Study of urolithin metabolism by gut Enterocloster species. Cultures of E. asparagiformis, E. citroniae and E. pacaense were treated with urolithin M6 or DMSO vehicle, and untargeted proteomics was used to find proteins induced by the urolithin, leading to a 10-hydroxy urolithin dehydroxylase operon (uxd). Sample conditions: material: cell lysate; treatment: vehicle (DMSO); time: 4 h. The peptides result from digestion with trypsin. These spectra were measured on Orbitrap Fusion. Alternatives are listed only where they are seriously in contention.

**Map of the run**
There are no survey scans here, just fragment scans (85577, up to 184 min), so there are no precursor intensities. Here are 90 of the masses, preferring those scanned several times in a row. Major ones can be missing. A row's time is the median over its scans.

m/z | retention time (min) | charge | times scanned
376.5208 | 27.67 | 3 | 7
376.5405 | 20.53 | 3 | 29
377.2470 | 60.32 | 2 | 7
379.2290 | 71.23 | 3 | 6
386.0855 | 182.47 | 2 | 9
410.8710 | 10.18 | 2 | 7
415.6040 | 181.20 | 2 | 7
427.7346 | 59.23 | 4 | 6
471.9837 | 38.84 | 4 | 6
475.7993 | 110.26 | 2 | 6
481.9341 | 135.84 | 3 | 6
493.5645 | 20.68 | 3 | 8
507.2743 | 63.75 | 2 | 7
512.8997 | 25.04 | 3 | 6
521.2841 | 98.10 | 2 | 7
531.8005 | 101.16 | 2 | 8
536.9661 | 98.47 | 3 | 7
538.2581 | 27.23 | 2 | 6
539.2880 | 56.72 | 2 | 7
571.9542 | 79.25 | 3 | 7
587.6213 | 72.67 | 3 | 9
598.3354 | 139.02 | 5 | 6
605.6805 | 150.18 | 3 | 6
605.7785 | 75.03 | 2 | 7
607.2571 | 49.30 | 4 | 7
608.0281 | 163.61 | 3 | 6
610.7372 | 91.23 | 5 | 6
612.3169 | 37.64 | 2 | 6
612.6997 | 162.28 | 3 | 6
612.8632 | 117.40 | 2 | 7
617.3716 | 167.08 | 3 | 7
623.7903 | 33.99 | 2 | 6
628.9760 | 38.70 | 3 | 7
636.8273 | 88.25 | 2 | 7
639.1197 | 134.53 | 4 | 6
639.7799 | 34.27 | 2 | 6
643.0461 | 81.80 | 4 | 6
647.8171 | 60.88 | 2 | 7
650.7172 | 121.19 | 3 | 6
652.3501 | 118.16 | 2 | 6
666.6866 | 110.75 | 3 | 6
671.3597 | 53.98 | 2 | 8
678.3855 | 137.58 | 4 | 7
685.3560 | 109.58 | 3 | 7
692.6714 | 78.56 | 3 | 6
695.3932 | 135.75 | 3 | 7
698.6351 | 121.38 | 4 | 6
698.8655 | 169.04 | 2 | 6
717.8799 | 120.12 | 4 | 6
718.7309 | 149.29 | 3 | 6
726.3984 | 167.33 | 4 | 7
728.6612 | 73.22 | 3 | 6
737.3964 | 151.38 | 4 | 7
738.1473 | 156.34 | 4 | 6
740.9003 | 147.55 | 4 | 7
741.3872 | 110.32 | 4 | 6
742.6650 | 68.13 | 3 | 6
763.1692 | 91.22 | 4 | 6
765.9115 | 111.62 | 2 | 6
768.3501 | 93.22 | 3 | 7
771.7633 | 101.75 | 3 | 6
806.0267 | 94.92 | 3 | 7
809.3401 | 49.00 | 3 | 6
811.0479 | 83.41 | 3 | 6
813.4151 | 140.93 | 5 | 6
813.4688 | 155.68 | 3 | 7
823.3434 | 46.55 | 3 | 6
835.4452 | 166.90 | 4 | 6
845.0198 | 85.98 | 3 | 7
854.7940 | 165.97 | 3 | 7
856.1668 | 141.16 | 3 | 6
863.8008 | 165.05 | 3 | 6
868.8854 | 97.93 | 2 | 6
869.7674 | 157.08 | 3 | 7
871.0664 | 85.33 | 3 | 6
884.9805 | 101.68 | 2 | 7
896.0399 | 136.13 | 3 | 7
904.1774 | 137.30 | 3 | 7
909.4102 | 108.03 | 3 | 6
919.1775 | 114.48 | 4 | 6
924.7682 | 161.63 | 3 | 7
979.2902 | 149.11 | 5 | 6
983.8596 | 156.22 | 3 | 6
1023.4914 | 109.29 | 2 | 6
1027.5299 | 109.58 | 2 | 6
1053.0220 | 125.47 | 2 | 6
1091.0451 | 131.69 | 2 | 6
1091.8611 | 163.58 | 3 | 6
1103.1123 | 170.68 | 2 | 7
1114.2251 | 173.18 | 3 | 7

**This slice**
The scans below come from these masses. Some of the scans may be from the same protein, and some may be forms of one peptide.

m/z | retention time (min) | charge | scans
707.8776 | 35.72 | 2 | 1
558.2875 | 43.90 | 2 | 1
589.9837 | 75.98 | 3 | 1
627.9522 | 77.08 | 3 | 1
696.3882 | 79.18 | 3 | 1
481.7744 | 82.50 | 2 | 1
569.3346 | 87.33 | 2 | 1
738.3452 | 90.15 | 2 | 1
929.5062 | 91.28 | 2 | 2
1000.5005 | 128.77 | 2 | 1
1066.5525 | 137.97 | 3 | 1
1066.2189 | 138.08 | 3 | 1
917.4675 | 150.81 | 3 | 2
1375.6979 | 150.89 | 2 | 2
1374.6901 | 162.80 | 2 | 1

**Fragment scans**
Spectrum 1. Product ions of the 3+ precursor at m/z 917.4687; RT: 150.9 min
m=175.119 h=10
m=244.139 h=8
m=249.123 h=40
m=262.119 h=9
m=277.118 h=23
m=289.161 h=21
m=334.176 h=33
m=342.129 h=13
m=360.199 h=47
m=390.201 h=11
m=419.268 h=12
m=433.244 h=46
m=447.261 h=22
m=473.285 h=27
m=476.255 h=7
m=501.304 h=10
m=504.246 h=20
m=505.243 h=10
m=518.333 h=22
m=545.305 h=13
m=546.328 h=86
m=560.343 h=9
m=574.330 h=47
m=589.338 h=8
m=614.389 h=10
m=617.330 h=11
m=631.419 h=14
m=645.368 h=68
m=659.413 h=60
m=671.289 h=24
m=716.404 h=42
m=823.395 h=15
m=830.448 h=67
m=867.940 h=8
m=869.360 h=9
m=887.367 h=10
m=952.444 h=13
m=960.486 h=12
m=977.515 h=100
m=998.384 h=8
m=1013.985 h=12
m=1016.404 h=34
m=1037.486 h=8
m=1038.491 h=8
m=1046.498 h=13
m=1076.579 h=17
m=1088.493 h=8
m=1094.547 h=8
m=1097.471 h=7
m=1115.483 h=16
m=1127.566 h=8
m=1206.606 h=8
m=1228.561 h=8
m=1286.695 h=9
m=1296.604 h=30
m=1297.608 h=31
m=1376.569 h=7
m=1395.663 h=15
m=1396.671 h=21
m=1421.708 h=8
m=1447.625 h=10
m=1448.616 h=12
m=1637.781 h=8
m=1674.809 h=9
Peptide matches:
  IGYLVIPDELTDSEEVFNAATIANR, confident
Peak labels:
- 175.119: y(1)
- 289.161: y(2)
- 360.199: y(3)
- 473.285: y(4)
- 574.330: y(5)
- 645.368: y(6)
- 716.404: y(7)
- 830.448: y(8)
- 977.515: y(9)
- 1076.579: y(10)
- 1421.708: y(13)
- 1637.781: y(15)
- 1046.498: y(19)^2
- 334.176: b(3)
- 447.261: b(4)
- 546.328: b(5)
- 659.413: b(6)
- 1674.809: b(15)
- 960.486: y(9)-NH3
- 1037.486: y(19)-H2O^2
- 419.268: a(4)
- 518.333: a(5)
- 631.419: a(6)
- 262.119: int FN
- 342.129: int PDE
- 433.244: int GYLV
- 671.289: int PDELTD

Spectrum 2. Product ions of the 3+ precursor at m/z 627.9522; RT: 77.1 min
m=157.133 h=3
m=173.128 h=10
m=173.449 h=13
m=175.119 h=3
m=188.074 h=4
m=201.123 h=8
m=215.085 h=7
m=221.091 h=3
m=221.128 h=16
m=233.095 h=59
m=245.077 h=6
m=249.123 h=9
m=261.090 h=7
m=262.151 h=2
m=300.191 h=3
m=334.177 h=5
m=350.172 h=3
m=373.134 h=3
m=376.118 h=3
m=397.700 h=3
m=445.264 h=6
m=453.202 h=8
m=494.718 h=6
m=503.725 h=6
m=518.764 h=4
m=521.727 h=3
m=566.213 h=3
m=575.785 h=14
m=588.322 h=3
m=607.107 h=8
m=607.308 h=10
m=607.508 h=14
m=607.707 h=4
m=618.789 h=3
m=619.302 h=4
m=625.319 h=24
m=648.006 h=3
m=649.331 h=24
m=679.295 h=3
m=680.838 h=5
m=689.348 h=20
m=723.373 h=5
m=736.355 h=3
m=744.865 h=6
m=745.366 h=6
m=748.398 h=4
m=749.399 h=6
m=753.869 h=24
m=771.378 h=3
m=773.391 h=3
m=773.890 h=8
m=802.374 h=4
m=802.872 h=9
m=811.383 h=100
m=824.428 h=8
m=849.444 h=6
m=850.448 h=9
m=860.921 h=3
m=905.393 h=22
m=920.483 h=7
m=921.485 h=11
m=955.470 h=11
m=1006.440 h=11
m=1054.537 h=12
Peptide matches:
  C[+58.0055]VDEQVNLEAYDRNR, fairly confident
Peak labels:
- 175.119: y(1)
- 445.264: y(3)
- 397.700: y(6)^2
- 518.764: y(8)^2
- 575.785: y(9)^2
- 625.319: y(10)^2
- 689.348: y(11)^2
- 753.869: y(12)^2
- 811.383: y(13)^2
- 860.921: y(14)^2
- 261.090: b(2)
- 376.118: b(3)
- 680.838: y(11)-NH3^2
- 744.865: y(12)-H2O^2
- 802.374: y(13)-H2O^2
- 802.872: y(13)-NH3^2
- 233.095: a(2)
- 245.077: int DE
- 373.134: int DEQ
- 745.366: y(12)-H2O^2 13C

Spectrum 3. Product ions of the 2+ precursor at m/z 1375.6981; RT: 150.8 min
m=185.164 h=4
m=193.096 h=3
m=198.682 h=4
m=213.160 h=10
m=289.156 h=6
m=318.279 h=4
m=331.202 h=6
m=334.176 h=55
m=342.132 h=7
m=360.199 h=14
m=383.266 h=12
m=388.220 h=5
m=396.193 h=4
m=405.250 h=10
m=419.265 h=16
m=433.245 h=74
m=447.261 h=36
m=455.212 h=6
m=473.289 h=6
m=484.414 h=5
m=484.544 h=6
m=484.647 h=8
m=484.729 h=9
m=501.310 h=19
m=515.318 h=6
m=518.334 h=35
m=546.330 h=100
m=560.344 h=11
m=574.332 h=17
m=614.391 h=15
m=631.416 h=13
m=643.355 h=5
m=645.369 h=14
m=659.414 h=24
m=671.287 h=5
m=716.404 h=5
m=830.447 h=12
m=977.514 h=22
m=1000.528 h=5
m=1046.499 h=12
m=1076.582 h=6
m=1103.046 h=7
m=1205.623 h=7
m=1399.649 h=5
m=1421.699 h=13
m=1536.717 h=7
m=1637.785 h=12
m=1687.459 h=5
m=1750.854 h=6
Same neutral mass as scan 1, in a different charge state and at about the same time. The peaks in common include scan 1's y(6), y(7), y(8), y(9), y(10), y(13), y(15) and y(19)^2.
Peptide matches:
  IGYLVIPDELTDSEEVFNAATIANR, confident
Peak labels:
- 360.199: y(3)
- 473.289: y(4)
- 574.332: y(5)
- 645.369: y(6)
- 716.404: y(7)
- 830.447: y(8)
- 977.514: y(9)
- 1076.582: y(10)
- 1205.623: y(11)
- 1421.699: y(13)
- 1536.717: y(14)
- 1637.785: y(15)
- 1750.854: y(16)
- 1046.499: y(19)^2
- 1103.046: y(20)^2
- 334.176: b(3)
- 447.261: b(4)
- 546.330: b(5)
- 659.414: b(6)
- 1000.528: b(9)
- 419.265: a(4)
- 518.334: a(5)
- 631.416: a(6)
- 185.164: int LV-CO
- 213.160: int LV
- 342.132: int PDE
- 433.245: int GYLV
- 455.212: int IPDE
- 671.287: int PDELTD

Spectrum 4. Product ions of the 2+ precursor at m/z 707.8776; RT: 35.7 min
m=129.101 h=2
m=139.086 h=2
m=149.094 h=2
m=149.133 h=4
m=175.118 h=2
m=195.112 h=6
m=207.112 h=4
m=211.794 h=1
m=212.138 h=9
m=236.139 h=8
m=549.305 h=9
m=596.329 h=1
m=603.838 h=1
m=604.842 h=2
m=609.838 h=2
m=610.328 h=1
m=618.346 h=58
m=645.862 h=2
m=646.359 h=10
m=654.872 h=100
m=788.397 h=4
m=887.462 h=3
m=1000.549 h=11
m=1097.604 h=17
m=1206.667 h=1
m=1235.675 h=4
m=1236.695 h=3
Peptide matches:
  [+42.0106]-M[+15.9949]KPLVNNNSAIR, fairly confident
Peak labels:
- 175.118: y(1)
- 788.397: y(7)
- 887.462: y(8)
- 1000.549: y(9)
- 1097.604: y(10)
- 549.305: y(10)^2
- 604.842: y(11)-NH3^2
- 610.328: b(5)-NH3

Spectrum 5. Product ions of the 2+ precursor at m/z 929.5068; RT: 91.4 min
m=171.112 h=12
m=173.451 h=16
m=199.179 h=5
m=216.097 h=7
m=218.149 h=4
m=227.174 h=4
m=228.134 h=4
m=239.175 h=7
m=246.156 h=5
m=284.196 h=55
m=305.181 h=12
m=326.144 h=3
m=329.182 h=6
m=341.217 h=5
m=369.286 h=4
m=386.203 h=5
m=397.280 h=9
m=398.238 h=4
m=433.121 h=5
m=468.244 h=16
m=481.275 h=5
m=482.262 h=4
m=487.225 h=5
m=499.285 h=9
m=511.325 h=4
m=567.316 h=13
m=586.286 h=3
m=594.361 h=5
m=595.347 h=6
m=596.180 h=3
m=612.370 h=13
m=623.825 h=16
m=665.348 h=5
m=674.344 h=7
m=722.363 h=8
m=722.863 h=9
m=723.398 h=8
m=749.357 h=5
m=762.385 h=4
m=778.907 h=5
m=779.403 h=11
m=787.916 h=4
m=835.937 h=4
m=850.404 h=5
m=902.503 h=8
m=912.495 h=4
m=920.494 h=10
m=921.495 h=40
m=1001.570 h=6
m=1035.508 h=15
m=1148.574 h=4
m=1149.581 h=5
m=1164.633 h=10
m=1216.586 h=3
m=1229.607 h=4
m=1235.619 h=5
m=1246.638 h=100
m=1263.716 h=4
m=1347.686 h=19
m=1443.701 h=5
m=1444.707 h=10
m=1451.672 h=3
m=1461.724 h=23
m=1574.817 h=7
Peptide matches:
  AVIINTPNNPTGVVYSAK, confident
Peak labels:
- 218.149: y(2)
- 305.181: y(3)
- 468.244: y(4)
- 567.316: y(5)
- 723.398: y(7)
- 921.495: y(9)
- 1149.581: y(11)
- 1246.638: y(12)
- 623.825: y(12)^2
- 1347.686: y(13)
- 674.344: y(13)^2
- 1461.724: y(14)
- 1574.817: y(15)
- 787.916: y(15)^2
- 171.112: b(2)
- 284.196: b(3)
- 397.280: b(4)
- 511.325: b(5)
- 612.370: b(6)
- 1229.607: y(12)-NH3
- 665.348: y(13)-H2O^2
- 1443.701: y(14)-H2O
- 1444.707: y(14)-NH3
- 722.363: y(14)-H2O^2
- 722.863: y(14)-NH3^2
- 778.907: y(15)-H2O^2
- 779.403: y(15)-NH3^2
- 835.937: y(16)-NH3^2
- 594.361: b(6)-H2O
- 595.347: b(6)-NH3
- 369.286: a(4)
- 920.494: parent-H2O^2
- 199.179: int II-CO
- 216.097: int NT
- 227.174: int II
- 228.134: int IN
- 326.144: int PNN
- 329.182: int INT
- 341.217: int IIN

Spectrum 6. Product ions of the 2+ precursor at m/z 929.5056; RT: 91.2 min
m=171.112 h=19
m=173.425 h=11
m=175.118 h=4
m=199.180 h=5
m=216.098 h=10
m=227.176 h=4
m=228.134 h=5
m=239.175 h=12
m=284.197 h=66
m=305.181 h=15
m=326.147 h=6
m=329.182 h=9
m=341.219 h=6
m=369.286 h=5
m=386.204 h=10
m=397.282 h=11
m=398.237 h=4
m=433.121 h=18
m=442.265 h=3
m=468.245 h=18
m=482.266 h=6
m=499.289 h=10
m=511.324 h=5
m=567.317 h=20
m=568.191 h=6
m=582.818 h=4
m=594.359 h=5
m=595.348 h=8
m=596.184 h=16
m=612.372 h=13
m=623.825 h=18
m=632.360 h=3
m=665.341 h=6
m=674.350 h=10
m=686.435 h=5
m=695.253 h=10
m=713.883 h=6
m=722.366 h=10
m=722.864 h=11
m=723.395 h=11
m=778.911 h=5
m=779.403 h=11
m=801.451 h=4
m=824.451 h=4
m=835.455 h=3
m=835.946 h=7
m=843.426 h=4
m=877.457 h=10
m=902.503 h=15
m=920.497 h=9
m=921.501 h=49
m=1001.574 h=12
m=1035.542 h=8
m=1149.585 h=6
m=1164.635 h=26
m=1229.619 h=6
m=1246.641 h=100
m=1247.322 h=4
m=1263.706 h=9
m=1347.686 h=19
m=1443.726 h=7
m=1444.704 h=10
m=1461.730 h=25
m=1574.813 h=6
The same precursor as scan 5 and at about the same time. Shared peaks include scan 5's y(9), y(11), y(12), y(12)^2, y(13), y(13)^2, y(14) and y(15).
Peptide matches:
  AVIINTPNNPTGVVYSAK, confident
Peak labels:
- 305.181: y(3)
- 468.245: y(4)
- 567.317: y(5)
- 723.395: y(7)
- 824.451: y(8)
- 921.501: y(9)
- 1035.542: y(10)
- 1149.585: y(11)
- 1246.641: y(12)
- 623.825: y(12)^2
- 1347.686: y(13)
- 674.350: y(13)^2
- 1461.730: y(14)
- 1574.813: y(15)
- 171.112: b(2)
- 284.197: b(3)
- 397.282: b(4)
- 511.324: b(5)
- 612.372: b(6)
- 1229.619: y(12)-NH3
- 665.341: y(13)-H2O^2
- 1443.726: y(14)-H2O
- 1444.704: y(14)-NH3
- 722.366: y(14)-H2O^2
- 778.911: y(15)-H2O^2
- 779.403: y(15)-NH3^2
- 835.455: y(16)-H2O^2
- 835.946: y(16)-NH3^2
- 594.359: b(6)-H2O
- 595.348: b(6)-NH3
- 369.286: a(4)
- 920.497: parent-H2O^2
- 199.180: int II-CO
- 216.098: int NT
- 227.176: int II
- 228.134: int IN
- 326.147: int PNN
- 329.182: int INT
- 341.219: int IIN
- 442.265: int IINT
- 722.864: y(14)-H2O^2 13C

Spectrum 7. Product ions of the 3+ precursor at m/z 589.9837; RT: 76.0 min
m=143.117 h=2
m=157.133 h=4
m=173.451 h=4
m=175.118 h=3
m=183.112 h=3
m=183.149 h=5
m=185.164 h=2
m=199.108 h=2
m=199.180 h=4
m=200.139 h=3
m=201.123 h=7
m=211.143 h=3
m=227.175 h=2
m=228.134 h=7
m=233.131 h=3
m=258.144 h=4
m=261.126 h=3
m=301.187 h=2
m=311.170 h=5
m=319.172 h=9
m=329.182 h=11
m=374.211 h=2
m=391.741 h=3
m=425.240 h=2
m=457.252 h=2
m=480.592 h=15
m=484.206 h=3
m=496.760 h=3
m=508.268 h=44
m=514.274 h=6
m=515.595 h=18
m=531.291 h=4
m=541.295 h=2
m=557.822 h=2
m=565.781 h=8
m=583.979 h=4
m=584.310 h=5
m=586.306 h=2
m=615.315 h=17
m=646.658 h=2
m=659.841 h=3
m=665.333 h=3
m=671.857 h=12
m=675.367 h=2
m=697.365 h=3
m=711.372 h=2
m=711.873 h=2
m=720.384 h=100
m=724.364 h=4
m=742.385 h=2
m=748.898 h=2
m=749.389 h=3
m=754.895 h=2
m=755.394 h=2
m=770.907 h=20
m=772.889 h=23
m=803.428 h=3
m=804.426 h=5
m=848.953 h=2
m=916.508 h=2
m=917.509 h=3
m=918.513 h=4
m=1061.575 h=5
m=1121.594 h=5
Peptide matches:
  AGVTPIVDPIRGGTDGSR, confident
Peak labels:
- 175.118: y(1)
- 319.172: y(3)
- 508.268: y(10)^2
- 565.781: y(11)^2
- 615.315: y(12)^2
- 671.857: y(13)^2
- 720.384: y(14)^2
- 770.907: y(15)^2
- 514.274: y(15)^3
- 848.953: y(17)^2
- 228.134: b(3)
- 329.182: b(4)
- 711.372: y(14)-H2O^2
- 711.873: y(14)-NH3^2
- 311.170: b(4)-H2O
- 200.139: a(3)
- 301.187: a(4)
- 583.979: parent-H2O^3
- 584.310: parent-NH3^3
- 183.112: int VT-H2O
- 183.149: int PI-CO
- 199.108: int TP
- 201.123: int VT
- 211.143: int PI
- 258.144: int GVT
- 425.240: int PIVD

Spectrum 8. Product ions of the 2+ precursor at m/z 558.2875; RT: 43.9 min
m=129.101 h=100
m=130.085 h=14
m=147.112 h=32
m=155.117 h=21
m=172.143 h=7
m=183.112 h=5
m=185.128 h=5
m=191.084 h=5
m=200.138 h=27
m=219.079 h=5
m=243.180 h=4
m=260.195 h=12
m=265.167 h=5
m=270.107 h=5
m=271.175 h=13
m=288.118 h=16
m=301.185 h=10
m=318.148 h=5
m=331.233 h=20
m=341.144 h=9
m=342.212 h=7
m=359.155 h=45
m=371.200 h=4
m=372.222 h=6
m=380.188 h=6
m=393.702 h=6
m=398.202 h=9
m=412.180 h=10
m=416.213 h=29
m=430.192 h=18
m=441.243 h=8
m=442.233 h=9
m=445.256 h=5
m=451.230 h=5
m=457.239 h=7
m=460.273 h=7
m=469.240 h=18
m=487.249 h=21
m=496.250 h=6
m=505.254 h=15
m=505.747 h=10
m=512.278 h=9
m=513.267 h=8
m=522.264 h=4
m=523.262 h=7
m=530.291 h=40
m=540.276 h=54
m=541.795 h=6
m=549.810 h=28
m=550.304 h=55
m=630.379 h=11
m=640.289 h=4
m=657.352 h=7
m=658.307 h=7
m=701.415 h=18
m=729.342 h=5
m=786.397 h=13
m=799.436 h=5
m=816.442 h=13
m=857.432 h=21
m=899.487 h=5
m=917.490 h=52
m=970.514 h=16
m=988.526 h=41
Peptide matches: unidentified
Some peaks fit a peptide that may have been co-isolated: KATDAAVEAIK, 2+, precursor 558.82. Ions: y(1) 147.112, b(2) 200.138, y(2) 260.195, b(3) 301.185, y(3) 331.233, b(4) 416.213, y(4) 460.273, b(5) 487.249, y(6) 630.379, b(7) 657.352, y(7) 701.415, b(8) 786.397, y(8) 816.442, b(9) 857.432, y(9) 917.490, b(10) 970.514, y(10) 988.526

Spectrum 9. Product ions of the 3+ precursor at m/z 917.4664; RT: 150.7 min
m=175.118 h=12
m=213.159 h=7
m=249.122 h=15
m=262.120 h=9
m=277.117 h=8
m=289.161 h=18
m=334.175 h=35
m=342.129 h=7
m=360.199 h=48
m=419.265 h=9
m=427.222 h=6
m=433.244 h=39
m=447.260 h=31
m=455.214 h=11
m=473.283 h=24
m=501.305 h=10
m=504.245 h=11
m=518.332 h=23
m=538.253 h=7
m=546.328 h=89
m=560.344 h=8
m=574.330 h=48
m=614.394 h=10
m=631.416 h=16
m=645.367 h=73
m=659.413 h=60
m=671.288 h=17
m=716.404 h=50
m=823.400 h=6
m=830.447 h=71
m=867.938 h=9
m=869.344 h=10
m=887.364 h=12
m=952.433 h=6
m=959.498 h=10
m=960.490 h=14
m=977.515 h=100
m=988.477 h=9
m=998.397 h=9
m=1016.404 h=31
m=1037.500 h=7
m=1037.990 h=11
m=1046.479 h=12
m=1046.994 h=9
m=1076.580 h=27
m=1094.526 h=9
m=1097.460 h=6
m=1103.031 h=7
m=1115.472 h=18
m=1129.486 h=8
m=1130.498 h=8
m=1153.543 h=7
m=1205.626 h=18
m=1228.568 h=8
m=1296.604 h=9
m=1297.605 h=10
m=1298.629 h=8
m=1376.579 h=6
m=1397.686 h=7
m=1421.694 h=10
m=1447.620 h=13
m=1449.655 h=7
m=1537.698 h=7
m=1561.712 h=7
Same neutral mass as scan 3, in a different charge state and at about the same time. Recurring here: that scan's y(6), y(7), y(8), y(9), y(10), y(11), y(13) and y(20)^2.
Peptide matches:
  IGYLVIPDELTDSEEVFNAATIANR, confident
Peak labels:
- 175.118: y(1)
- 289.161: y(2)
- 360.199: y(3)
- 473.283: y(4)
- 574.330: y(5)
- 645.367: y(6)
- 716.404: y(7)
- 830.447: y(8)
- 977.515: y(9)
- 1076.580: y(10)
- 1205.626: y(11)
- 1421.694: y(13)
- 1103.031: y(20)^2
- 334.175: b(3)
- 447.260: b(4)
- 546.328: b(5)
- 659.413: b(6)
- 959.498: y(9)-H2O
- 960.490: y(9)-NH3
- 1037.990: y(19)-NH3^2
- 1094.526: y(20)-NH3^2
- 419.265: a(4)
- 518.332: a(5)
- 631.416: a(6)
- 213.159: int LV
- 262.120: int FN
- 342.129: int PDE
- 433.244: int GYLV
- 455.214: int IPDE
- 671.288: int PDELTD

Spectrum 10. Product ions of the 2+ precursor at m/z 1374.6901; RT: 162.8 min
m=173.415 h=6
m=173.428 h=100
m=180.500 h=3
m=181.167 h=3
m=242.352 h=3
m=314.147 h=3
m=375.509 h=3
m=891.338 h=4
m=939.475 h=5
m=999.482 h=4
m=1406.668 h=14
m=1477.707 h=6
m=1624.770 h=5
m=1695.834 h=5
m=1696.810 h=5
Peptide matches:
  TILNPGDEVIAFAPYFVEYGNYVR with an M+1 precursor, fairly confident
Peak labels:
- 999.482: y(8)
- 1406.668: y(11)
- 1477.707: y(12)
- 1624.770: y(13)
- 939.475: b(9)

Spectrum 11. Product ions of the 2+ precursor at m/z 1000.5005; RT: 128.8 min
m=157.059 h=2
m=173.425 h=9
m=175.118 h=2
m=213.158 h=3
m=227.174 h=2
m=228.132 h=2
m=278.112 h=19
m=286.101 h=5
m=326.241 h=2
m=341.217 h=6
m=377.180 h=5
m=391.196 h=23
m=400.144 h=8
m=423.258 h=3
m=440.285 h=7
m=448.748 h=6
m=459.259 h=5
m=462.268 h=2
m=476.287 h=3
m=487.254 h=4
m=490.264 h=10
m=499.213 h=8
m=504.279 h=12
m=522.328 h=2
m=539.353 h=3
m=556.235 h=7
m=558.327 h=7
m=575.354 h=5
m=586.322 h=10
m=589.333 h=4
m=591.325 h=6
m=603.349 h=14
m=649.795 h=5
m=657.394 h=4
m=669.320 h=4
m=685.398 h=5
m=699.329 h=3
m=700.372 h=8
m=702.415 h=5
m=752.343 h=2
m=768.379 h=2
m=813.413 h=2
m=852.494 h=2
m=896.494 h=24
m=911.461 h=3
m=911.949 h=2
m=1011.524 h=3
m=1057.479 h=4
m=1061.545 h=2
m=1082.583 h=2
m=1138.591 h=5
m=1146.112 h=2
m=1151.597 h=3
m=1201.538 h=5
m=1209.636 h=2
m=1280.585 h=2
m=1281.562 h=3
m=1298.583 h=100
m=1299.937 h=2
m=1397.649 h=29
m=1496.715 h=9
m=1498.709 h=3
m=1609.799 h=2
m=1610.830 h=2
Peptide matches:
  YNLLVVPGSSFAC[+58.0055]PGYVR, fairly confident
Peak labels:
- 175.118: y(1)
- 591.325: y(5)
- 752.343: y(6)
- 1057.479: y(9)
- 1201.538: y(11)
- 1298.583: y(12)
- 649.795: y(12)^2
- 1397.649: y(13)
- 699.329: y(13)^2
- 1496.715: y(14)
- 1609.799: y(15)
- 278.112: b(2)
- 391.196: b(3)
- 504.279: b(4)
- 603.349: b(5)
- 702.415: b(6)
- 1280.585: y(12)-H2O
- 1281.562: y(12)-NH3
- 487.254: b(4)-NH3
- 586.322: b(5)-NH3
- 685.398: b(6)-NH3
- 476.287: a(4)
- 575.354: a(5)
- 213.158: int LV
- 227.174: int LL
- 228.132: int NL
- 326.241: int LLV
- 341.217: int NLL
- 440.285: int NLLV

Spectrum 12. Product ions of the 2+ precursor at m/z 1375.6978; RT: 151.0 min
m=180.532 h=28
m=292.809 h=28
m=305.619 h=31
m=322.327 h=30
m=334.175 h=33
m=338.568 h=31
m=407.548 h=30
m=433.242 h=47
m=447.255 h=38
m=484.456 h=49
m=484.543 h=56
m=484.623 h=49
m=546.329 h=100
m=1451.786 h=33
Same precursor as scan 3 and at about the same time. The peaks in common include that scan's b(3), b(4) and b(5).
Peptide matches:
  IGYLVIPDELTDSEEVFNAATIANR, tentative
Peak labels:
- 334.175: b(3)
- 447.255: b(4)
- 546.329: b(5)
- 433.242: int GYLV

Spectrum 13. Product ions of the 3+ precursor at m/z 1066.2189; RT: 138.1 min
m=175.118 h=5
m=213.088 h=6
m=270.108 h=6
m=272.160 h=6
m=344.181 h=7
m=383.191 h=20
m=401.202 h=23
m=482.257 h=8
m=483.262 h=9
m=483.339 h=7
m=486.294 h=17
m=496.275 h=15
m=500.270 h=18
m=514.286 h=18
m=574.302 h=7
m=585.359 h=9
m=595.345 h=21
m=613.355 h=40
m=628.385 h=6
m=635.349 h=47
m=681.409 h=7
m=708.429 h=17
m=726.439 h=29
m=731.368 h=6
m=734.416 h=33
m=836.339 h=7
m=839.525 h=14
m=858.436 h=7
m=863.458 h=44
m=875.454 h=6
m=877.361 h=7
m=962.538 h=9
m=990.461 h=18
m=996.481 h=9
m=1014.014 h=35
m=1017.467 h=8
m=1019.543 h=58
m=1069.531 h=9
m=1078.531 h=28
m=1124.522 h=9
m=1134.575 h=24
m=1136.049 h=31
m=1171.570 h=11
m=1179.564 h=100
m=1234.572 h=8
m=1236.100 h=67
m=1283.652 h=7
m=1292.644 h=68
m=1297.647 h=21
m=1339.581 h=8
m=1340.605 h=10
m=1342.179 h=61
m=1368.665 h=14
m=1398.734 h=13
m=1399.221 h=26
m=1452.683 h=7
Peptide matches:
  LGTEIVLISDEPYRELAYDGVEVPYVTR, confident
Peak labels:
- 175.118: y(1)
- 635.349: y(5)
- 734.416: y(6)
- 863.458: y(7)
- 962.538: y(8)
- 1019.543: y(9)
- 1134.575: y(10)
- 1297.647: y(11)
- 1368.665: y(12)
- 1014.014: y(17)^2
- 1078.531: y(18)^2
- 1136.049: y(19)^2
- 1179.564: y(20)^2
- 1236.100: y(21)^2
- 1292.644: y(22)^2
- 1342.179: y(23)^2
- 1398.734: y(24)^2
- 272.160: b(3)
- 401.202: b(4)
- 514.286: b(5)
- 613.355: b(6)
- 726.439: b(7)
- 839.525: b(8)
- 858.436: b(15)^2
- 1069.531: y(18)-H2O^2
- 1283.652: y(22)-H2O^2
- 383.191: b(4)-H2O
- 496.275: b(5)-H2O
- 595.345: b(6)-H2O
- 708.429: b(7)-H2O
- 486.294: a(5)
- 585.359: a(6)
- 344.181: int TEI

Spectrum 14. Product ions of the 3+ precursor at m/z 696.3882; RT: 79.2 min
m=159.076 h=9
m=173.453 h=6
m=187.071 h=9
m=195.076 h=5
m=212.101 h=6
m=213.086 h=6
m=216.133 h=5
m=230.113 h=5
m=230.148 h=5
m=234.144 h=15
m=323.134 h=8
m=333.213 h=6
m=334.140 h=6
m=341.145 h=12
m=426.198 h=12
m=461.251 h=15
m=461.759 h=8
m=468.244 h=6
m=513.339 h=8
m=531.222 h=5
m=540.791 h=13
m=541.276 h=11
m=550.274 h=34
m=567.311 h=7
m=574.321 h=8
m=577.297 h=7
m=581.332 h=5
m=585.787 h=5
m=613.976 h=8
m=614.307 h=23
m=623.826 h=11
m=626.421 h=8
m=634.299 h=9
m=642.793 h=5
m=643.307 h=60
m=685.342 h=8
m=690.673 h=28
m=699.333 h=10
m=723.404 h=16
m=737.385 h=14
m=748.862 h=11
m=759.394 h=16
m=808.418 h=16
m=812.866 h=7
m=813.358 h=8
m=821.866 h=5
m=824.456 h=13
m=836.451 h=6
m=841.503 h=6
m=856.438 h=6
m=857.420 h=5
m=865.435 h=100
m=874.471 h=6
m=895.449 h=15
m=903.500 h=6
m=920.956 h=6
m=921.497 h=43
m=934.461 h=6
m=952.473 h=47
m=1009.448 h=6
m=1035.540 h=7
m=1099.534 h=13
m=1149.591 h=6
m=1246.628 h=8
Compared with scan 5, this peptide measures about 229.14 Da heavier. The peaks in common include that scan's y(4), y(5), y(7), y(9), y(11), y(12) and y(12)^2. Moved by the same mass: that scan's b(3) to 513.339 (b(5) here), b(4) to 626.421 (b(6) here), b(6) to 841.503 (b(8) here).
Peptide matches:
  TKAVIINTPNNPTGVVYSAK, fairly confident
Peak labels:
- 468.244: y(4)
- 567.311: y(5)
- 723.404: y(7)
- 824.456: y(8)
- 921.497: y(9)
- 461.251: y(9)^2
- 1035.540: y(10)
- 1149.591: y(11)
- 1246.628: y(12)
- 623.826: y(12)^2
- 230.148: b(2)
- 513.339: b(5)
- 626.421: b(6)
- 841.503: b(8)
- 903.500: y(9)-H2O

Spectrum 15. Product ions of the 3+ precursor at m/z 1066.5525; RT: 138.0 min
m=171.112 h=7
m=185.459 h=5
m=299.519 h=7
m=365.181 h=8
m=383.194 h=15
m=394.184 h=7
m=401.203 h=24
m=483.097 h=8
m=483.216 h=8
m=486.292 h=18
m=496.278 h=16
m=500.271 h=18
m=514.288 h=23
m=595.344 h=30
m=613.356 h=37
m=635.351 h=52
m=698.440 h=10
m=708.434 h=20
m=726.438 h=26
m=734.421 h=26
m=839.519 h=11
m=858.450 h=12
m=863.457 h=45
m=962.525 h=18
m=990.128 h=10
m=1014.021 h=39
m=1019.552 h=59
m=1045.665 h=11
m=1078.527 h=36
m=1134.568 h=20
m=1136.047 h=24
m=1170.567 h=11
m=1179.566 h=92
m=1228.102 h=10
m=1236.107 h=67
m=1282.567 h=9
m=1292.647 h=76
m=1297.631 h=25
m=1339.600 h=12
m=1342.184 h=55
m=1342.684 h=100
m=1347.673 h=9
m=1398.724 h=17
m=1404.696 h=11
Peptide matches:
  LGTEIVLISDEPYRELAYDGVEVPYVTR with an M+1 precursor, confident
Peak labels:
- 635.351: y(5)
- 734.421: y(6)
- 863.457: y(7)
- 962.525: y(8)
- 1019.552: y(9)
- 1134.568: y(10)
- 1297.631: y(11)
- 1014.021: y(17)^2
- 1078.527: y(18)^2
- 1136.047: y(19)^2
- 1179.566: y(20)^2
- 1236.107: y(21)^2
- 1292.647: y(22)^2
- 1342.184: y(23)^2
- 1398.724: y(24)^2
- 171.112: b(2)
- 401.203: b(4)
- 514.288: b(5)
- 613.356: b(6)
- 726.438: b(7)
- 839.519: b(8)
- 858.450: b(15)^2
- 1170.567: y(20)-H2O^2
- 383.194: b(4)-H2O
- 496.278: b(5)-H2O
- 595.344: b(6)-H2O
- 708.434: b(7)-H2O
- 486.292: a(5)
- 698.440: a(7)
- 1342.684: y(23)^2 13C

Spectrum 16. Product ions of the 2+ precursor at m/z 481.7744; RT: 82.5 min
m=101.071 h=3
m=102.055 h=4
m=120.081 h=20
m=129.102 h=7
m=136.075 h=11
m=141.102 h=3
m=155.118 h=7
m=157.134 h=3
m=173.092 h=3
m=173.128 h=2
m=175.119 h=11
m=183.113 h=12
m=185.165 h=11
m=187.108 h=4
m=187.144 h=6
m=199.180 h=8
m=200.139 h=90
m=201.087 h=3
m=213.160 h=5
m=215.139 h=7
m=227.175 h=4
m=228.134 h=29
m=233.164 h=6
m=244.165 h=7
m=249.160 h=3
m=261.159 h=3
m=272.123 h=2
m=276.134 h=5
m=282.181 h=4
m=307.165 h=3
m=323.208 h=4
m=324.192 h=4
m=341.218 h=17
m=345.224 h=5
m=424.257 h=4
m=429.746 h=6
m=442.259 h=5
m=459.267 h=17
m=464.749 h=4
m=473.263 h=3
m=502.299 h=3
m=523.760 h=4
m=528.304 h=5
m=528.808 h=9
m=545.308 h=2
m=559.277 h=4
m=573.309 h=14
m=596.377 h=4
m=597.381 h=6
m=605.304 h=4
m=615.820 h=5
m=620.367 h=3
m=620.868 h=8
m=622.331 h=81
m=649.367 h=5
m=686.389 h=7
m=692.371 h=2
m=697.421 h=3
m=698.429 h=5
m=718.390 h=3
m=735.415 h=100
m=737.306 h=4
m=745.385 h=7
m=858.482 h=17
Peptide matches:
  NLLYNGLR, fairly confident
Peak labels:
- 175.119: y(1)
- 345.224: y(3)
- 459.267: y(4)
- 622.331: y(5)
- 735.415: y(6)
- 228.134: b(2)
- 341.218: b(3)
- 605.304: y(5)-NH3
- 718.390: y(6)-NH3
- 323.208: b(3)-H2O
- 324.192: b(3)-NH3
- 200.139: a(2)
- 473.263: parent-NH3^2
- 199.180: int LL-CO
- 227.175: int LL
- 136.075: Y immonium

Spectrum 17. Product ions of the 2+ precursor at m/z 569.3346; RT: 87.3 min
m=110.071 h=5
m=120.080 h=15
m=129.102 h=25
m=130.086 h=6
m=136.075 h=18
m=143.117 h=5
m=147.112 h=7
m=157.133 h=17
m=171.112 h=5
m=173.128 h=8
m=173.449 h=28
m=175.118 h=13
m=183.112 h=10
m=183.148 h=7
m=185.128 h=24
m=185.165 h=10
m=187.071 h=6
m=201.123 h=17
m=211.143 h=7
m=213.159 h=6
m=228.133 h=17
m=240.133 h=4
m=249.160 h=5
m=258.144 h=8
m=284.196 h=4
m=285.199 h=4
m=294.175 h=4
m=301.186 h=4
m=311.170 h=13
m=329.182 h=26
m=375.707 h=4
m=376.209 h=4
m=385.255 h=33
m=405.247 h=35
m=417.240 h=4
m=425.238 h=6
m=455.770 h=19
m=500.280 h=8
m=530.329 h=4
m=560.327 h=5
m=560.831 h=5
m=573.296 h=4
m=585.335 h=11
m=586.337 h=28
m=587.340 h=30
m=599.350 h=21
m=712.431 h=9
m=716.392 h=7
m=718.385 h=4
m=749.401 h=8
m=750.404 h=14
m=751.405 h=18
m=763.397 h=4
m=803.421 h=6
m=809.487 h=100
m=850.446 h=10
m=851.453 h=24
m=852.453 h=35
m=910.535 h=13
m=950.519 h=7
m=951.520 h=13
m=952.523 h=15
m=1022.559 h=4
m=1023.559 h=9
Compared with scan 7, the neutral mass is about 630.27 Da lighter. Recurring here: that scan's b(3), b(4) and y(1). Shifted by that mass, divided by the ion's charge: scan 7's y(14)^2 to 405.247 (y(7)^2 here), y(15)^2 to 455.770 (y(8)^2 here).
Peptide matches:
  AGVTPIVDPIR, confident
Peak labels:
- 175.118: y(1)
- 385.255: y(3)
- 500.280: y(4)
- 599.350: y(5)
- 712.431: y(6)
- 809.487: y(7)
- 405.247: y(7)^2
- 910.535: y(8)
- 455.770: y(8)^2
- 228.133: b(3)
- 329.182: b(4)
- 311.170: b(4)-H2O
- 301.186: a(4)
- 560.327: parent-H2O^2
- 240.133: int GVT-H2O
- 258.144: int GVT
- 425.238: int PIVD
- 560.831: parent-H2O^2 13C

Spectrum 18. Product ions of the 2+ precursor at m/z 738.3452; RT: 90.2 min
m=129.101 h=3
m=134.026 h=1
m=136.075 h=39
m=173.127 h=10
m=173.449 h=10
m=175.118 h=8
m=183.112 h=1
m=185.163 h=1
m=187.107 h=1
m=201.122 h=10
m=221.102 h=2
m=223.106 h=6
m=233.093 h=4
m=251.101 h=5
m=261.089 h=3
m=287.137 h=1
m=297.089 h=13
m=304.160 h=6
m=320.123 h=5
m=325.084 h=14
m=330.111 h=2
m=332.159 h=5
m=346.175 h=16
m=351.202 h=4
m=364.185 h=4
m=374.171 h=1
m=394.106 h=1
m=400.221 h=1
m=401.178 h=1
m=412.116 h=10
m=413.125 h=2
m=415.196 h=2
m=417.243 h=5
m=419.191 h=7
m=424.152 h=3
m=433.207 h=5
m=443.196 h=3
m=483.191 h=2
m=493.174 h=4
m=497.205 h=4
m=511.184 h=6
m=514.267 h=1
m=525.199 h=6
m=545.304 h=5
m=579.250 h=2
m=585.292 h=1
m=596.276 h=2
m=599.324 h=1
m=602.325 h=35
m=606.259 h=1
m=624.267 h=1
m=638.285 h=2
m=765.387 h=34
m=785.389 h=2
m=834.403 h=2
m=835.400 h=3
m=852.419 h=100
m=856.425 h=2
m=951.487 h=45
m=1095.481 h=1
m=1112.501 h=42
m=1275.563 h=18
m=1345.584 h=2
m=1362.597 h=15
Peptide matches:
  ISYC[+58.0055]VSYGQIER, fairly confident
Peak labels:
- 175.118: y(1)
- 304.160: y(2)
- 417.243: y(3)
- 545.304: y(4)
- 602.325: y(5)
- 765.387: y(6)
- 852.419: y(7)
- 951.487: y(8)
- 1112.501: y(9)
- 1275.563: y(10)
- 638.285: y(10)^2
- 1362.597: y(11)
- 201.122: b(2)
- 364.185: b(3)
- 525.199: b(4)
- 624.267: b(5)
- 287.137: y(2)-NH3
- 400.221: y(3)-NH3
- 585.292: y(5)-NH3
- 834.403: y(7)-H2O
- 1095.481: y(9)-NH3
- 183.112: b(2)-H2O
- 346.175: b(3)-H2O
- 606.259: b(5)-H2O
- 173.127: a(2)
- 497.205: a(4)
- 596.276: a(5)
- 187.107: int VS
- 223.106: int SY-CO
- 233.093: int C[+58.0055]V-CO
- 251.101: int SY
- 261.089: int C[+58.0055]V
- 297.089: int YC[+58.0055]-CO
- 325.084: int YC[+58.0055]
- 394.106: int SYC[+58.0055]-H2O
- 412.116: int SYC[+58.0055]
- 424.152: int YC[+58.0055]V
- 511.184: int SYC[+58.0055]V
- 136.075: Y immonium

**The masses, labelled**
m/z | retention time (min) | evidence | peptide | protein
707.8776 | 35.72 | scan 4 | [+42.0106]-M[+15.9949]KPLVNNNSAIR | Aminotransferase (A0A3E2VF64)
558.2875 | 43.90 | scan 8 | unlabelled | -
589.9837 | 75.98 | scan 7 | AGVTPIVDPIRGGTDGSR | pepT
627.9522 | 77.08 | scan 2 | C[+58.0055]VDEQVNLEAYDRNR | Aminotransferase (A0A3E2VF64)
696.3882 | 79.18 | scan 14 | TKAVIINTPNNPTGVVYSAK | Aminotransferase (A0A3E2VF64)
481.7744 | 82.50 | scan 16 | NLLYNGLR | Aminotransferase (A0A3E2VF64)
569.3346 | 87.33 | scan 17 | AGVTPIVDPIR | pepT
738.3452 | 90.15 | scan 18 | ISYC[+58.0055]VSYGQIER | Aminotransferase (A0A3E2VF64)
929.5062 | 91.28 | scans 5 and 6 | AVIINTPNNPTGVVYSAK | Aminotransferase (A0A3E2VF64)
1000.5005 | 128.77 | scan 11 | YNLLVVPGSSFAC[+58.0055]PGYVR | Aminotransferase (A0A3E2VF64)
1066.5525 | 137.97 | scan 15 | LGTEIVLISDEPYRELAYDGVEVPYVTR with an M+1 precursor | Aminotransferase (A0A3E2VF64)
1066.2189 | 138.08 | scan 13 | LGTEIVLISDEPYRELAYDGVEVPYVTR | Aminotransferase (A0A3E2VF64)
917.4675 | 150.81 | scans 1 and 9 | IGYLVIPDELTDSEEVFNAATIANR | Aminotransferase (A0A3E2VF64)
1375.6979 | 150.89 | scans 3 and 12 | IGYLVIPDELTDSEEVFNAATIANR | Aminotransferase (A0A3E2VF64)
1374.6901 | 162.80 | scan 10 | TILNPGDEVIAFAPYFVEYGNYVR with an M+1 precursor | Aminotransferase (A0A3E2VF64)

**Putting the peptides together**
- Scans 1, 2, 3, 4, 5, 6, 9, 10, 11, 13, 14, 15, 16 and 18: 10 peptides of Aminotransferase (GPL26_02215, A0A3E2VF64, Enterocloster citroniae). These scans cover residues 6-17, 116-139, 170-189, 205-232, 254-278, 296-318 and 352-381 of its 395 residues. Scan 12 may belong here too.
- Scans 7 and 17: 2 peptides of Peptidase T (pepT, A0ABV1D5D4, Enterocloster hominis). These scans cover residues 345-362 of its 407 residues.